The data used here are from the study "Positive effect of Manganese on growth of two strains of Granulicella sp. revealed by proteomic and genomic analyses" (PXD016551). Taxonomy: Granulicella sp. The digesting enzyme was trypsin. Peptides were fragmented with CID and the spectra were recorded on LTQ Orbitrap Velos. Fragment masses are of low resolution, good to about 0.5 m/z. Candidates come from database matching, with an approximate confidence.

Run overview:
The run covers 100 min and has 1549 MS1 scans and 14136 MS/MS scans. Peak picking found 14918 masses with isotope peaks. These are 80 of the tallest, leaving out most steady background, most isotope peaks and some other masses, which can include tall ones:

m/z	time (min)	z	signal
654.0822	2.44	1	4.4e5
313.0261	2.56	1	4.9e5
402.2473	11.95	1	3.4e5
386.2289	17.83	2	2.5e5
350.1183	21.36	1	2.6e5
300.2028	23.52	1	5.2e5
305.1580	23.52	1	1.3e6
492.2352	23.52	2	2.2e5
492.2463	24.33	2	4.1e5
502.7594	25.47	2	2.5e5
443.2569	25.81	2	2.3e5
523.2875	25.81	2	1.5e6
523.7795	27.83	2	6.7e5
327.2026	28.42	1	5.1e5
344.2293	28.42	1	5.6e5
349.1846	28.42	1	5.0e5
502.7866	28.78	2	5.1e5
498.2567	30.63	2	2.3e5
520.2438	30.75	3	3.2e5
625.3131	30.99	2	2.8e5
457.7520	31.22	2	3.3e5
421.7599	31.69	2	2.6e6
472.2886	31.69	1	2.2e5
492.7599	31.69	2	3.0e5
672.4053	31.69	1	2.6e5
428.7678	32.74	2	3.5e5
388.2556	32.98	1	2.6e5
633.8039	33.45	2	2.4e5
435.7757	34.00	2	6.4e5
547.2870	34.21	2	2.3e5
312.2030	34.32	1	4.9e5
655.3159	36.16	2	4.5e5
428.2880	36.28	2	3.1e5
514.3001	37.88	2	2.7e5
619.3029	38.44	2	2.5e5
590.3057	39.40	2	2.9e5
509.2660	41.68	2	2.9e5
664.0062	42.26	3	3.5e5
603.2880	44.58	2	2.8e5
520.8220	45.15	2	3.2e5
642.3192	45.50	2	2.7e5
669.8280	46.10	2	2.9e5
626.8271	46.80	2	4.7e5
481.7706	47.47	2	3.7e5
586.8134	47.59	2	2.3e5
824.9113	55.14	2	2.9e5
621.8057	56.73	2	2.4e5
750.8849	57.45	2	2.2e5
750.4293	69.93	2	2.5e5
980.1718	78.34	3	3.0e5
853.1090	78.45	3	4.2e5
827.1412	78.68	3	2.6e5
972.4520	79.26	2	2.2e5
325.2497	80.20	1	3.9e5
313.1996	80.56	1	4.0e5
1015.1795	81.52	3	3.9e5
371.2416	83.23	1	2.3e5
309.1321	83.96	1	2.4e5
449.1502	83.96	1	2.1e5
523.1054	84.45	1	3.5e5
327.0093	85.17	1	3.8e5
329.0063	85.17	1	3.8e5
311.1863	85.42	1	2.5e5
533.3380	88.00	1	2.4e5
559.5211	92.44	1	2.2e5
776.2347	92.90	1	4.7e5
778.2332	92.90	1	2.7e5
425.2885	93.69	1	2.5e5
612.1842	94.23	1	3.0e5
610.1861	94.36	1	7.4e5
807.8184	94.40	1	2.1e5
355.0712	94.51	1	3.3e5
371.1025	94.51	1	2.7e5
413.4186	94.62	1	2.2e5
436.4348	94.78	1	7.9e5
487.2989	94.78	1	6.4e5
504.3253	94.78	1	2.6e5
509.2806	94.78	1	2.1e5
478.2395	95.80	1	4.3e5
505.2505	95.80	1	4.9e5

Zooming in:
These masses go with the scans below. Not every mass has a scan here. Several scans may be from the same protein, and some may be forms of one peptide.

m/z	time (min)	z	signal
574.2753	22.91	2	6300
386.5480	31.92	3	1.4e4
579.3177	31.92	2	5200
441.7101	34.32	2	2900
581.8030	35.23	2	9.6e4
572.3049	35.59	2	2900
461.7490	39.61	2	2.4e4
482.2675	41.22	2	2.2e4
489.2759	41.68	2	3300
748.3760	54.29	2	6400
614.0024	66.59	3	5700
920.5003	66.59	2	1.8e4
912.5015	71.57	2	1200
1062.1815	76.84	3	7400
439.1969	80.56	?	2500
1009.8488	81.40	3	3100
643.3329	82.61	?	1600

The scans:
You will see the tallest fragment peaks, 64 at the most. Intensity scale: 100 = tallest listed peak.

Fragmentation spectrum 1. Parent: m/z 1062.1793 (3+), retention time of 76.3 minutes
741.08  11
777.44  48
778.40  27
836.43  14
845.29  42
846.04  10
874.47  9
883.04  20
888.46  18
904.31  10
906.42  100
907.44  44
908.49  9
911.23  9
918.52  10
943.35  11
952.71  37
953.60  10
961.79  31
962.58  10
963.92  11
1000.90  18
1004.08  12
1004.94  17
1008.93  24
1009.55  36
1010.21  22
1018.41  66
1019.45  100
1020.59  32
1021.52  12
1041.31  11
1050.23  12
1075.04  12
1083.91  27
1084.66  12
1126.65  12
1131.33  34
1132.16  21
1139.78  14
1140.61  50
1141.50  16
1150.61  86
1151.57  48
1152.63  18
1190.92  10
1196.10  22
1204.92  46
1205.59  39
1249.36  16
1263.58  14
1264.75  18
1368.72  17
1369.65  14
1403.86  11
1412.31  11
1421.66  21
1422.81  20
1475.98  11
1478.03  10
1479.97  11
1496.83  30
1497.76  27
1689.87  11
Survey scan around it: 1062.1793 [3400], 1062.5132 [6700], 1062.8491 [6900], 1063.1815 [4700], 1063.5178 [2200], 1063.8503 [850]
Fragment assignments: nothing assigned
What it could be: unassigned

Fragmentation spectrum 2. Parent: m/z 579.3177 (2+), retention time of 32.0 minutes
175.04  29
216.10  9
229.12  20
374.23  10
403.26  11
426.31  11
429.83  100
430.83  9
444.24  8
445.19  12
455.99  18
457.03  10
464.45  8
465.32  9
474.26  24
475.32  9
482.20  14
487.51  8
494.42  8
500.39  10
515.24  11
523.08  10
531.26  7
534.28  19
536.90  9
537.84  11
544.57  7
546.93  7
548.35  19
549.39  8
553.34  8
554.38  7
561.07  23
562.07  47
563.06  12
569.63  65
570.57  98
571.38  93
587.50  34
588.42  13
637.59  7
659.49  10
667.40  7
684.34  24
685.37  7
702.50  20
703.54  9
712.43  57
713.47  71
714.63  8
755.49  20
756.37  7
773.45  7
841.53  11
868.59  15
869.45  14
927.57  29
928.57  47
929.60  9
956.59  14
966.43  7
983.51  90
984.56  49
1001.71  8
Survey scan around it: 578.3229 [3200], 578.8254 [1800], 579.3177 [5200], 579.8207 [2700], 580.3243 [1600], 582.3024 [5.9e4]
Fragment assignments: 175.04 y1+, 403.26 y3+, 474.26 y4+, 587.50 y5+, 702.50 y6+, 429.83 y7++, 487.51 y8++, 523.08 y9++, 684.34 b6+, 755.49 b7+, 868.59 b8+, 983.51 b9+, 841.53 y7-NH3+, 956.59 y8-NH3+, 553.34 b5-H2O+, 667.40 b6-NH3+, 966.43 b9-NH3+, 570.57 prec-H2O++, 475.32 y4+ M+1, 588.42 y5+ M+1, 703.54 y6+ M+1, 756.37 b7+ M+1, 984.56 b9+ M+1
What it could be:
1. LADRDLALDR (very high)
Protein: Glycine dehydrogenase (decarboxylating) (gcvP, A0A7W7Z9L6, Granulicella aggregans)

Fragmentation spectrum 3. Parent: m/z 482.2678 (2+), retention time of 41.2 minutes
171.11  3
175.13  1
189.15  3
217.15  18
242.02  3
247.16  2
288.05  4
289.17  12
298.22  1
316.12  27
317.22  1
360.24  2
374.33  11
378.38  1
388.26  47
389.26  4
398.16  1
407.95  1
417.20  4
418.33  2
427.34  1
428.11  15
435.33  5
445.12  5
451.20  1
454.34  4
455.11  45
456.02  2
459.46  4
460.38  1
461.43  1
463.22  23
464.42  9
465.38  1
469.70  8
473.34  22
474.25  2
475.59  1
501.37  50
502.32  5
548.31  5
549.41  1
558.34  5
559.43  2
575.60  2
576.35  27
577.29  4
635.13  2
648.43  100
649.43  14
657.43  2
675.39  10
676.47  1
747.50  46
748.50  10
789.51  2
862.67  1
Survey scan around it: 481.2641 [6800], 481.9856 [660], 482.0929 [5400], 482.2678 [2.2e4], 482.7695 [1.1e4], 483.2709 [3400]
Fragment assignments: 289.17 y2+, 388.26 y3+, 501.37 y4+, 648.43 y5+, 747.50 y6+, 374.33 y6++, 217.15 b2+, 316.12 b3+, 463.22 b4+, 576.35 b5+, 675.39 b6+, 445.12 b4-H2O+, 558.34 b5-H2O+, 189.15 a2+, 288.05 a3+, 435.33 a4+, 548.31 a5+, 473.34 prec-H2O++, 389.26 y3+ M+1, 464.42 b4+ M+1, 502.32 y4+ M+1, 559.43 b5-H2O+ M+1, 577.29 b5+ M+1, 649.43 y5+ M+1, 676.47 b6+ M+1, 748.50 y6+ M+1
What it could be:
1. TDVFIVNR (very high)
Protein: a variant or close relative of Large ribosomal subunit protein uL2 (rplB, A0A7W7ZAC1, Granulicella aggregans)

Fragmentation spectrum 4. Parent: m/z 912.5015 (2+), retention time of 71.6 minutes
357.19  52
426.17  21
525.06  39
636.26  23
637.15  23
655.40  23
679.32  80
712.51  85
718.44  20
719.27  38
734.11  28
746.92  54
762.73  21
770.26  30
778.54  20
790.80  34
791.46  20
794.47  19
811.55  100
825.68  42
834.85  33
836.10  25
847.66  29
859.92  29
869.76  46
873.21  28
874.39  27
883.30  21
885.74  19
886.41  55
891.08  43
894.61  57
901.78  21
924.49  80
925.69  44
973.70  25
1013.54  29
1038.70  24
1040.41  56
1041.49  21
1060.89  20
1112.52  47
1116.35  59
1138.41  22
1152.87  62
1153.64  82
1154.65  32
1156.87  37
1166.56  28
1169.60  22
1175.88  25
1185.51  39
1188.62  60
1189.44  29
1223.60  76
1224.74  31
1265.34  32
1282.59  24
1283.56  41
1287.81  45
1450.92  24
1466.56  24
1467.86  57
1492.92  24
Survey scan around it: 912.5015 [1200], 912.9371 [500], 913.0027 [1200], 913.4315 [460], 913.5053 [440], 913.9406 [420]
Fragment assignments: 357.19 y3+, 655.40 y6+, 712.51 y7+, 811.55 y8+, 924.49 y9+, 1152.87 y11+, 1223.60 y12+, 718.44 y14++, 1492.92 y15+, 746.92 y15++, 1013.54 b10+, 1112.52 b11+, 1169.60 b12+, 1283.56 b13+, 1467.86 b15+, 794.47 y8-NH3+, 925.69 y9+ M+1, 1224.74 y12+ M+1
What it could be:
1. IMSGPDADILVGNALPLK (very high)
Protein: Large ribosomal subunit protein uL2 (rplB, A0A7W7ZAC1, Granulicella aggregans)

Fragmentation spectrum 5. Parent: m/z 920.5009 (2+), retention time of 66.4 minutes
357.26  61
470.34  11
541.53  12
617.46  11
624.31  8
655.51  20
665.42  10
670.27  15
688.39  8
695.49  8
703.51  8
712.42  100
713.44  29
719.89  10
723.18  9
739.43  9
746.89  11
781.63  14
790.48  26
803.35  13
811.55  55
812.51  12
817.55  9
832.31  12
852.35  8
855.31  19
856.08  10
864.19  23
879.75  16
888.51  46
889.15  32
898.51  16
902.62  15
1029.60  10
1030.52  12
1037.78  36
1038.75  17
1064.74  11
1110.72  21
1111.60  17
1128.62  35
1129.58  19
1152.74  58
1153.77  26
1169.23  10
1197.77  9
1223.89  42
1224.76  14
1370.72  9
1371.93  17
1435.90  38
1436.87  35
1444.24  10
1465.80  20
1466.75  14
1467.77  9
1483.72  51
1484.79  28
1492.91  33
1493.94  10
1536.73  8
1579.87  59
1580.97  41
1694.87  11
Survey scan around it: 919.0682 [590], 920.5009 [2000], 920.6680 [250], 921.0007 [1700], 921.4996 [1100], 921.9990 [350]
Against scan 4, this peptide measures about 16.00 Da heavier. The peaks in common include scan 4's y3+, y6+, y7+, y8+, y11+, y12+, y15+ and y15++. Shifted by that mass: scan 4's b10+ to 1029.60, b11+ to 1128.62, b15+ to 1483.72.
Fragment assignments: 357.26 y3+, 470.34 y4+, 541.53 y5+, 655.51 y6+, 712.42 y7+, 811.55 y8+, 1037.78 y10+, 1152.74 y11+, 1223.89 y12+, 1435.90 y14+, 1492.91 y15+, 746.89 y15++, 1579.87 y16+, 790.48 y16++, 864.19 y17++, 617.46 b6+, 688.39 b7+, 803.35 b8+, 1029.60 b10+, 1128.62 b11+, 1370.72 b14+, 1483.72 b15+, 695.49 y7-NH3+, 781.63 y16-H2O++, 898.51 b9-H2O+, 1465.80 b15-H2O+, 670.27 b7-H2O+ or y13++, 713.44 y7+ M+1, 812.51 y8+ M+1, 1038.75 y10+ M+1, 1129.58 b11+ M+1, 1153.77 y11+ M+1, 1224.76 y12+ M+1, 1436.87 y14+ M+1, 1484.79 b15+ M+1, 1493.94 y15+ M+1, 1580.97 y16+ M+1
What it could be:
1. IM(ox)SGPDADILVGNALPLK (very high)
Protein: Large ribosomal subunit protein uL2 (rplB, A0A7W7ZAC1, Granulicella aggregans)

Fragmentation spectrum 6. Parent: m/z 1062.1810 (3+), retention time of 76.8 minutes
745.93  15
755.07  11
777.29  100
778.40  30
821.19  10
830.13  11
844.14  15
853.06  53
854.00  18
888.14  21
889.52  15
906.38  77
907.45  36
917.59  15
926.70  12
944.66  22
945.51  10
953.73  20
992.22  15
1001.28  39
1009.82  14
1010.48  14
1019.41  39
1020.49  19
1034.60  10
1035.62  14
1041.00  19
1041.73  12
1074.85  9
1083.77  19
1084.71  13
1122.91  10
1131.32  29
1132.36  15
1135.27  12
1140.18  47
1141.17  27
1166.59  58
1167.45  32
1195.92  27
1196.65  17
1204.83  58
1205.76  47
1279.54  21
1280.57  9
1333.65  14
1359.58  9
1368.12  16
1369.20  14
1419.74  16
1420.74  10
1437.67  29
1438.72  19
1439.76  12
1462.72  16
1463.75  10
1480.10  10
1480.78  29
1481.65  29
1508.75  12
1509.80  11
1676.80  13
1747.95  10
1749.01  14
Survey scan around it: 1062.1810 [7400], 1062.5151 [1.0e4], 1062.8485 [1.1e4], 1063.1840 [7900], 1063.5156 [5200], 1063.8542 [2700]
Fragment assignments: nothing assigned
What it could be: unidentified

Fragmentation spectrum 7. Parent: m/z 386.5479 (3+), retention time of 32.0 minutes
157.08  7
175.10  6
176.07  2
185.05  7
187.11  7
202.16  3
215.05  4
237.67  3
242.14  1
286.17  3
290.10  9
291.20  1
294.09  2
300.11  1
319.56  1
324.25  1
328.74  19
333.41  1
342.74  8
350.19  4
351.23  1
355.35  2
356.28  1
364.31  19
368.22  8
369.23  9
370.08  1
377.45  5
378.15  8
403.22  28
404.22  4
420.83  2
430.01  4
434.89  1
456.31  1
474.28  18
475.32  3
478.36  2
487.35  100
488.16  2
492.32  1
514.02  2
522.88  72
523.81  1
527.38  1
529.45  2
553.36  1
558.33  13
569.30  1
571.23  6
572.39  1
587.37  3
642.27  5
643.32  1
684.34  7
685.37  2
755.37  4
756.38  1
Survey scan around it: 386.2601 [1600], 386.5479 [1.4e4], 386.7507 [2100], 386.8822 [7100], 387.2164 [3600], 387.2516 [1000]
The same neutral mass as scan 2, in a different charge state and at about the same time. Recurring here: that scan's b6+, b7+, y1+, y3+, y4+, y5+, y8++ and y9++.
Fragment assignments: 175.10 y1+, 290.10 y2+, 403.22 y3+, 202.16 y3++, 474.28 y4+, 237.67 y4++, 587.37 y5+, 487.35 y8++, 522.88 y9++, 185.05 b2+, 571.23 b5+, 684.34 b6+, 755.37 b7+, 378.15 b7++, 369.23 b7-H2O++, 404.22 y3+ M+1, 475.32 y4+ M+1, 572.39 b5+ M+1, 685.37 b6+ M+1, 756.38 b7+ M+1
What it could be:
1. LADRDLALDR (very high)
Protein: Glycine dehydrogenase (decarboxylating) (gcvP, A0A7W7Z9L6, Granulicella aggregans)

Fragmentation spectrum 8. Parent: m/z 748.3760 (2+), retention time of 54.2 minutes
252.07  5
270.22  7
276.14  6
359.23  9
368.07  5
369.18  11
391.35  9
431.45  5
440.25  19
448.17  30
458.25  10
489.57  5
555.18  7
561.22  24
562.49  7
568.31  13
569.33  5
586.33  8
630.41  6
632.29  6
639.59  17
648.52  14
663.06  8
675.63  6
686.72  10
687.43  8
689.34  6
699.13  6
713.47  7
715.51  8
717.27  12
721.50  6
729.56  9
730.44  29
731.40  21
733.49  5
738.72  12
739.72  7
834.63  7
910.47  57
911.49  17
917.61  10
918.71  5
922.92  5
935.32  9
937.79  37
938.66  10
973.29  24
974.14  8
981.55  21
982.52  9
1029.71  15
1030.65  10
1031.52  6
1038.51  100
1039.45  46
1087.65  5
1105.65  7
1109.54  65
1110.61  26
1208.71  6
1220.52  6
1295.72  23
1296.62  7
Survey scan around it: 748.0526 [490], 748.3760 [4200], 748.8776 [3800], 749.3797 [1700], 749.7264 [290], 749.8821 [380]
Fragment assignments: 276.14 y2+, 391.35 y3+, 448.17 y4+, 561.22 y5+, 910.47 y7+, 981.55 y8+, 1038.51 y9+, 1109.54 y10+, 1208.71 y11+, 1295.72 y12+, 648.52 y12++, 458.25 b5+, 586.33 b7+, 1105.65 b11+, 1220.52 b12+, 730.44 y6-NH3+, 270.22 b3-H2O+, 369.18 b4-H2O+, 440.25 b5-H2O+, 568.31 b7-H2O+, 1087.65 b11-H2O+, 359.23 a4+, 721.50 a8+, 911.49 y7+ M+1, 982.52 y8+ M+1, 1039.45 y9+ M+1, 1110.61 y10+ M+1, 1296.62 y12+ M+1
What it could be:
1. VTSVAGAYWLGDEK (very high)
Protein: Threonine--tRNA ligase (thrS, A0A7W8E3E3, Granulicella aggregans)

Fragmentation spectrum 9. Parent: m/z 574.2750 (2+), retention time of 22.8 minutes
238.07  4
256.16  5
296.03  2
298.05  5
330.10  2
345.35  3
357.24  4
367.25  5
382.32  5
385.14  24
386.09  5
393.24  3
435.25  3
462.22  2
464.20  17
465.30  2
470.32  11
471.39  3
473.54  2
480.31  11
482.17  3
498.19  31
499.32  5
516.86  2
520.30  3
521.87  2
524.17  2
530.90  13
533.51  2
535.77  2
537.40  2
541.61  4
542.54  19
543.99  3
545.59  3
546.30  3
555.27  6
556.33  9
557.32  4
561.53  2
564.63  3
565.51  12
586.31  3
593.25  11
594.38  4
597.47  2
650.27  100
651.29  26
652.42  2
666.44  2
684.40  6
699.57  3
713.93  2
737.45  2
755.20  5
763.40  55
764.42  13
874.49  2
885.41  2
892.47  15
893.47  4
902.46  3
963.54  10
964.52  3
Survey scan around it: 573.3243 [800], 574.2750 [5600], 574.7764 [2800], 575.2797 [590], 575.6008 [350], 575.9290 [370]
Fragment assignments: 393.24 y3+, 464.20 y4+, 593.25 y5+, 650.27 y6+, 763.40 y7+, 382.32 y7++, 892.47 y8+, 963.54 y9+, 482.17 y9++, 530.90 y10++, 256.16 b3+, 385.14 b4+, 498.19 b5+, 555.27 b6+, 684.40 b7+, 755.20 b8+, 902.46 b9+, 238.07 b3-H2O+, 367.25 b4-H2O+, 480.31 b5-H2O+, 357.24 a4+, 470.32 a5+, 565.51 prec-H2O++, 386.09 b4+ M+1, 465.30 y4+ M+1, 499.32 b5+ M+1, 594.38 y5+ M+1, 651.29 y6+ M+1, 764.42 y7+ M+1, 893.47 y8+ M+1, 964.52 y9+ M+1
What it could be:
1. SPAEIGEAM(ox)AR (very high)
Protein: Succinate--CoA ligase [ADP-forming] subunit alpha (sucD, A0A7W7ZEZ4, Granulicella aggregans)

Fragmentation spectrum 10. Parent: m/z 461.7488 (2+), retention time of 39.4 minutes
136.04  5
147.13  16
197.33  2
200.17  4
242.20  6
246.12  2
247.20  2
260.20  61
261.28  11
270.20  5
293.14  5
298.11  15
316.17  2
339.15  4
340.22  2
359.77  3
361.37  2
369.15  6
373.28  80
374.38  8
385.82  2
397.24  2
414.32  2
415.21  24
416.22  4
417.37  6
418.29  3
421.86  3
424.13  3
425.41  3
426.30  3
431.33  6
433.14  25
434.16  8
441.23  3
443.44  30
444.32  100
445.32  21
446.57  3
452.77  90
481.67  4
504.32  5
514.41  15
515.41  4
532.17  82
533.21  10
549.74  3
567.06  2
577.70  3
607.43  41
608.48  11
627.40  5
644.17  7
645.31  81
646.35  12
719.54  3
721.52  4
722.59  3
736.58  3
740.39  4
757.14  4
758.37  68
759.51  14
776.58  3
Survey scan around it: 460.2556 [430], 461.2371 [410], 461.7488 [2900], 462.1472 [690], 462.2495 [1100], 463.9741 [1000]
Fragment assignments: nothing assigned
What it could be: unidentified

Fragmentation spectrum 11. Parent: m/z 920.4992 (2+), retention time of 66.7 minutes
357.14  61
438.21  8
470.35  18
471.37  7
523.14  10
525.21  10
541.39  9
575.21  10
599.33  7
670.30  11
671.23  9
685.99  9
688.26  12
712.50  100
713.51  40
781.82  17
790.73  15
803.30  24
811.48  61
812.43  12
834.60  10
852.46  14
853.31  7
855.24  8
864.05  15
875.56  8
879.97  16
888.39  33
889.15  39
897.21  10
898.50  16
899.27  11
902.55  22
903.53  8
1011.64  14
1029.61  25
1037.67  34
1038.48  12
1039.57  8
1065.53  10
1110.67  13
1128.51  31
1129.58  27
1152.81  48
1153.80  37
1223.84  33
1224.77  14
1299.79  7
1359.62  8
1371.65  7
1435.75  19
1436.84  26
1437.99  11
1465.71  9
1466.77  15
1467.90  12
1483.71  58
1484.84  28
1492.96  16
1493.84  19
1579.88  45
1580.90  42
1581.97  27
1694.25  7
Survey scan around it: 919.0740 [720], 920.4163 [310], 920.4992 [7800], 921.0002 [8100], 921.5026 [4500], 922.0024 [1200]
The same precursor as scan 5 and at about the same time. Recurring here: that scan's y10+, y11+, y12+, y14+, y15+, y16+, y16++ and y17++.
Fragment assignments: 357.14 y3+, 470.35 y4+, 541.39 y5+, 712.50 y7+, 811.48 y8+, 1037.67 y10+, 1152.81 y11+, 1223.84 y12+, 1435.75 y14+, 1492.96 y15+, 1579.88 y16+, 790.73 y16++, 864.05 y17++, 688.26 b7+, 803.30 b8+, 1029.61 b10+, 1128.51 b11+, 1299.79 b13+, 1483.71 b15+, 855.24 y17-H2O++, 599.33 b6-H2O+, 670.30 b7-H2O+, 898.50 b9-H2O+, 1110.67 b11-H2O+, 1465.71 b15-H2O+, 1466.77 b15-NH3+, 471.37 y4+ M+1, 713.51 y7+ M+1, 812.43 y8+ M+1, 1038.48 y10+ M+1, 1129.58 b11+ M+1, 1153.80 y11+ M+1, 1224.77 y12+ M+1, 1467.90 b15-NH3+ M+1, 1484.84 b15+ M+1
What it could be:
1. IM(ox)SGPDADILVGNALPLK (very high)
Protein: Large ribosomal subunit protein uL2 (rplB, A0A7W7ZAC1, Granulicella aggregans)

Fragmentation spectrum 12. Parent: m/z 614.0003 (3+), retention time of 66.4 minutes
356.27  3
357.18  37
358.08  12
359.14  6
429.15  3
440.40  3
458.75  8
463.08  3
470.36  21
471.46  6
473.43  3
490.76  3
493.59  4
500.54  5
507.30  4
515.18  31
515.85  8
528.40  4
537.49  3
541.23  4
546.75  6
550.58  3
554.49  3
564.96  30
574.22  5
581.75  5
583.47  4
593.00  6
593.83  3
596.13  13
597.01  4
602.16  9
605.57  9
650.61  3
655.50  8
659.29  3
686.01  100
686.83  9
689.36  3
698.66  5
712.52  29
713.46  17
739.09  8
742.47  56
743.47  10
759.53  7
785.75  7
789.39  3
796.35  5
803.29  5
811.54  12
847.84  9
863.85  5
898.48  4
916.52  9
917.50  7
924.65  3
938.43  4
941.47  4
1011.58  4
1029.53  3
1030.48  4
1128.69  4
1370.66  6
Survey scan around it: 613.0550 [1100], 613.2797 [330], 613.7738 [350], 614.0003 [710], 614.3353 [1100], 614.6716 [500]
The same neutral mass as scan 11, in a different charge state and at about the same time. Recurring here: that scan's b8+, b10+, b11+, y3+, y4+, y7+ and y8+.
Fragment assignments: 357.18 y3+, 470.36 y4+, 655.50 y6+, 712.52 y7+, 811.54 y8+, 924.65 y9+, 463.08 y9++, 803.29 b8+, 916.52 b9+, 458.75 b9++, 1029.53 b10+, 515.18 b10++, 1128.69 b11+, 564.96 b11++, 1370.66 b14+, 686.01 b14++, 742.47 b15++, 847.84 b17++, 898.48 b9-H2O+, 358.08 y3+ M+1, 471.46 y4+ M+1, 713.46 y7+ M+1
What it could be:
1. IM(ox)SGPDADILVGNALPLK (very high)
Protein: Large ribosomal subunit protein uL2 (rplB, A0A7W7ZAC1, Granulicella aggregans)

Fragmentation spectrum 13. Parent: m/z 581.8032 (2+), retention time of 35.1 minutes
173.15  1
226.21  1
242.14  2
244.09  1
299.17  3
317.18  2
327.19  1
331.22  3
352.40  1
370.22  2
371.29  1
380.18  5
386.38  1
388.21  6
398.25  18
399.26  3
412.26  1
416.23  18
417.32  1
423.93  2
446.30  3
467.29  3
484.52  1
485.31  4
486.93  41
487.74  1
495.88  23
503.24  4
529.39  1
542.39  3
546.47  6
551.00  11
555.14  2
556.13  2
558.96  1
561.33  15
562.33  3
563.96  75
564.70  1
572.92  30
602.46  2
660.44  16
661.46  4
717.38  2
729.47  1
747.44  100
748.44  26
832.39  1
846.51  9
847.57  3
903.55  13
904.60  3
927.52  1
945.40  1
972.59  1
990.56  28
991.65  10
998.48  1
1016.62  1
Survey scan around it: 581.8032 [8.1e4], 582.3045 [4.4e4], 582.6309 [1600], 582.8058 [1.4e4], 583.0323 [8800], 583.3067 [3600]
Fragment assignments: 331.22 y3+, 446.30 y4+, 561.33 y5+, 660.44 y6+, 747.44 y7+, 846.51 y8+, 423.93 y8++, 903.55 y9+, 990.56 y10+, 495.88 y10++, 546.47 y11++, 416.23 b5+, 503.24 b6+, 486.93 y10-H2O++, 242.14 b3-H2O+, 299.17 b4-H2O+, 398.25 b5-H2O+, 485.31 b6-H2O+, 388.21 a5+, 572.92 prec-H2O++, 417.32 b5+ M+1, 562.33 y5+ M+1, 661.46 y6+ M+1, 748.44 y7+ M+1, 847.57 y8+ M+1, 904.60 y9+ M+1, 991.65 y10+ M+1
What it could be:
1. ATSGVSVDDLAK (very high)
Protein: Glycine dehydrogenase (decarboxylating) (gcvP, A0A7W7Z9L6, Granulicella aggregans)

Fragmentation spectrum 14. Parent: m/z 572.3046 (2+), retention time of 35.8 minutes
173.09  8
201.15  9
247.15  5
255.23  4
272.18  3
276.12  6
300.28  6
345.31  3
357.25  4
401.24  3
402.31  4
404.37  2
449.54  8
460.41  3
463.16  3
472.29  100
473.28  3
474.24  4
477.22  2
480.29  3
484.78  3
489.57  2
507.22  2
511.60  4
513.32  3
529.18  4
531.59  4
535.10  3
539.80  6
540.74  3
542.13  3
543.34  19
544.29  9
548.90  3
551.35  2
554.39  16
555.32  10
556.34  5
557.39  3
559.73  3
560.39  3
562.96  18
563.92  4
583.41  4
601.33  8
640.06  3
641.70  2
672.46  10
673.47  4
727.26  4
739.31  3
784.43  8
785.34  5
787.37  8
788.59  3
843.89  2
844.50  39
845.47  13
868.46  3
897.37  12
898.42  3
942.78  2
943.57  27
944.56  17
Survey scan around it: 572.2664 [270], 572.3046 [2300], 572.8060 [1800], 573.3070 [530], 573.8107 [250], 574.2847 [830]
Fragment assignments: 276.12 y2+, 543.34 y5+, 672.46 y6+, 787.37 y7+, 844.50 y8+, 943.57 y9+, 201.15 b2+, 300.28 b3+, 357.25 b4+, 472.29 b5+, 601.33 b6+, 868.46 b9+, 173.09 a2+, 473.28 b5+ M+1, 544.29 y5+ M+1, 673.47 y6+ M+1, 845.47 y8+ M+1, 944.56 y9+ M+1
What it could be:
1. SIVGDEPGITR (very high)
Protein: GTPase Der (der, A0A7W7ZA93, Granulicella aggregans)

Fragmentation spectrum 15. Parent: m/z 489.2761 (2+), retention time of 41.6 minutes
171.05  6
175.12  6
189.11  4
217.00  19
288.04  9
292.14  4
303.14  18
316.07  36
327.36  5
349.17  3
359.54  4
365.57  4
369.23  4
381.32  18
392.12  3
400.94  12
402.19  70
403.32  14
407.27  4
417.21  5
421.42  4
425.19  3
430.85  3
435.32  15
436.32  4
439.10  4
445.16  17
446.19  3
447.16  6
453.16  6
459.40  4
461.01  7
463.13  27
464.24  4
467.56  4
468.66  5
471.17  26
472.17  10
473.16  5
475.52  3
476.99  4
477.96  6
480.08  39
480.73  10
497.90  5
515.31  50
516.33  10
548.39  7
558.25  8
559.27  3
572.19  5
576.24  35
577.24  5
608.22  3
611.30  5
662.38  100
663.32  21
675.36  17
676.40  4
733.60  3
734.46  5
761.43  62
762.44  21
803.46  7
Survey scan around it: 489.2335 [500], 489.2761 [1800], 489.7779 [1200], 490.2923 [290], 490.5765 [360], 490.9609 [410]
Fragment assignments: nothing assigned
What it could be: no confident match

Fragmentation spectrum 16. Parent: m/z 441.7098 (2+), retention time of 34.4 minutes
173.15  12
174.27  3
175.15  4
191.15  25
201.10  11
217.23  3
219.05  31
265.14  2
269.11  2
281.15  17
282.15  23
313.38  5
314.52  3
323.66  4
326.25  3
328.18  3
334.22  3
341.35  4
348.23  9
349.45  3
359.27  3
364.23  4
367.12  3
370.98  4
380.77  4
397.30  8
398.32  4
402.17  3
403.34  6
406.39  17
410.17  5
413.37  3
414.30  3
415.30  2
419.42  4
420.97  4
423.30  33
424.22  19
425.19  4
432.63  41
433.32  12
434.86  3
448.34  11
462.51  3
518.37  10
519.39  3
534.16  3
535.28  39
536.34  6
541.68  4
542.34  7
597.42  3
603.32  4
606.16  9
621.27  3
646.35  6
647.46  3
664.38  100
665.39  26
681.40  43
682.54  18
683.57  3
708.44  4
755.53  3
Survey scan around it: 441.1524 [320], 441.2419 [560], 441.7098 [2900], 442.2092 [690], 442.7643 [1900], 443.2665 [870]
Fragment assignments: 175.15 y1+, 448.34 y3+, 535.28 y4+, 406.39 y6++, 201.10 b2+, 348.23 b3+, 621.27 b5+, 708.44 b6+, 518.37 y4-NH3+, 397.30 y6-H2O++, 603.32 b5-H2O+, 173.15 a2+, 432.63 prec-H2O++, 519.39 y4-NH3+ M+1, 536.34 y4+ M+1
What it could be:
1. AEFSWSR (moderate)
Protein: DUF4159 domain-containing protein (GRAN_0597, A0A4Q0T265, Granulicella sibirica), if the peptide is right

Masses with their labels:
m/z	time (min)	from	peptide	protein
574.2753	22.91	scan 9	SPAEIGEAM(ox)AR	sucD
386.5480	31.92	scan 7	LADRDLALDR	gcvP
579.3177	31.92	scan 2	LADRDLALDR	gcvP
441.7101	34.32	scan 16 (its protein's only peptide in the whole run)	AEFSWSR (uncertain)	DUF4159 domain-containing protein (A0A4Q0T265), if the peptide is right (rests on one peptide)
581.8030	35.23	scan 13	ATSGVSVDDLAK	gcvP
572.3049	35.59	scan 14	SIVGDEPGITR	der
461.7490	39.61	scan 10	unassigned	-
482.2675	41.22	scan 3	TDVFIVNR	a variant or close relative of rplB
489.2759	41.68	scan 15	unassigned	-
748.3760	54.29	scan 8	VTSVAGAYWLGDEK	thrS
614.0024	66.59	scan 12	IM(ox)SGPDADILVGNALPLK	rplB
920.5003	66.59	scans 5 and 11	IM(ox)SGPDADILVGNALPLK	rplB
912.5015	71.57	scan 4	IMSGPDADILVGNALPLK	rplB
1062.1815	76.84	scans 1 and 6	unassigned	-
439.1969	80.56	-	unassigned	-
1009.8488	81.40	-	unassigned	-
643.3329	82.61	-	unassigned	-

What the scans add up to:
- Scans 2, 7 and 13: 2 peptides of Glycine dehydrogenase (decarboxylating) (gcvP, A0A7W7Z9L6, Granulicella aggregans). These scans cover residues 532-541 and 858-869 of its 999 residues.
- Scans 3, 4, 5, 11 and 12: 2 peptides of Large ribosomal subunit protein uL2 (rplB, A0A7W7ZAC1, Granulicella aggregans) or of its close relatives.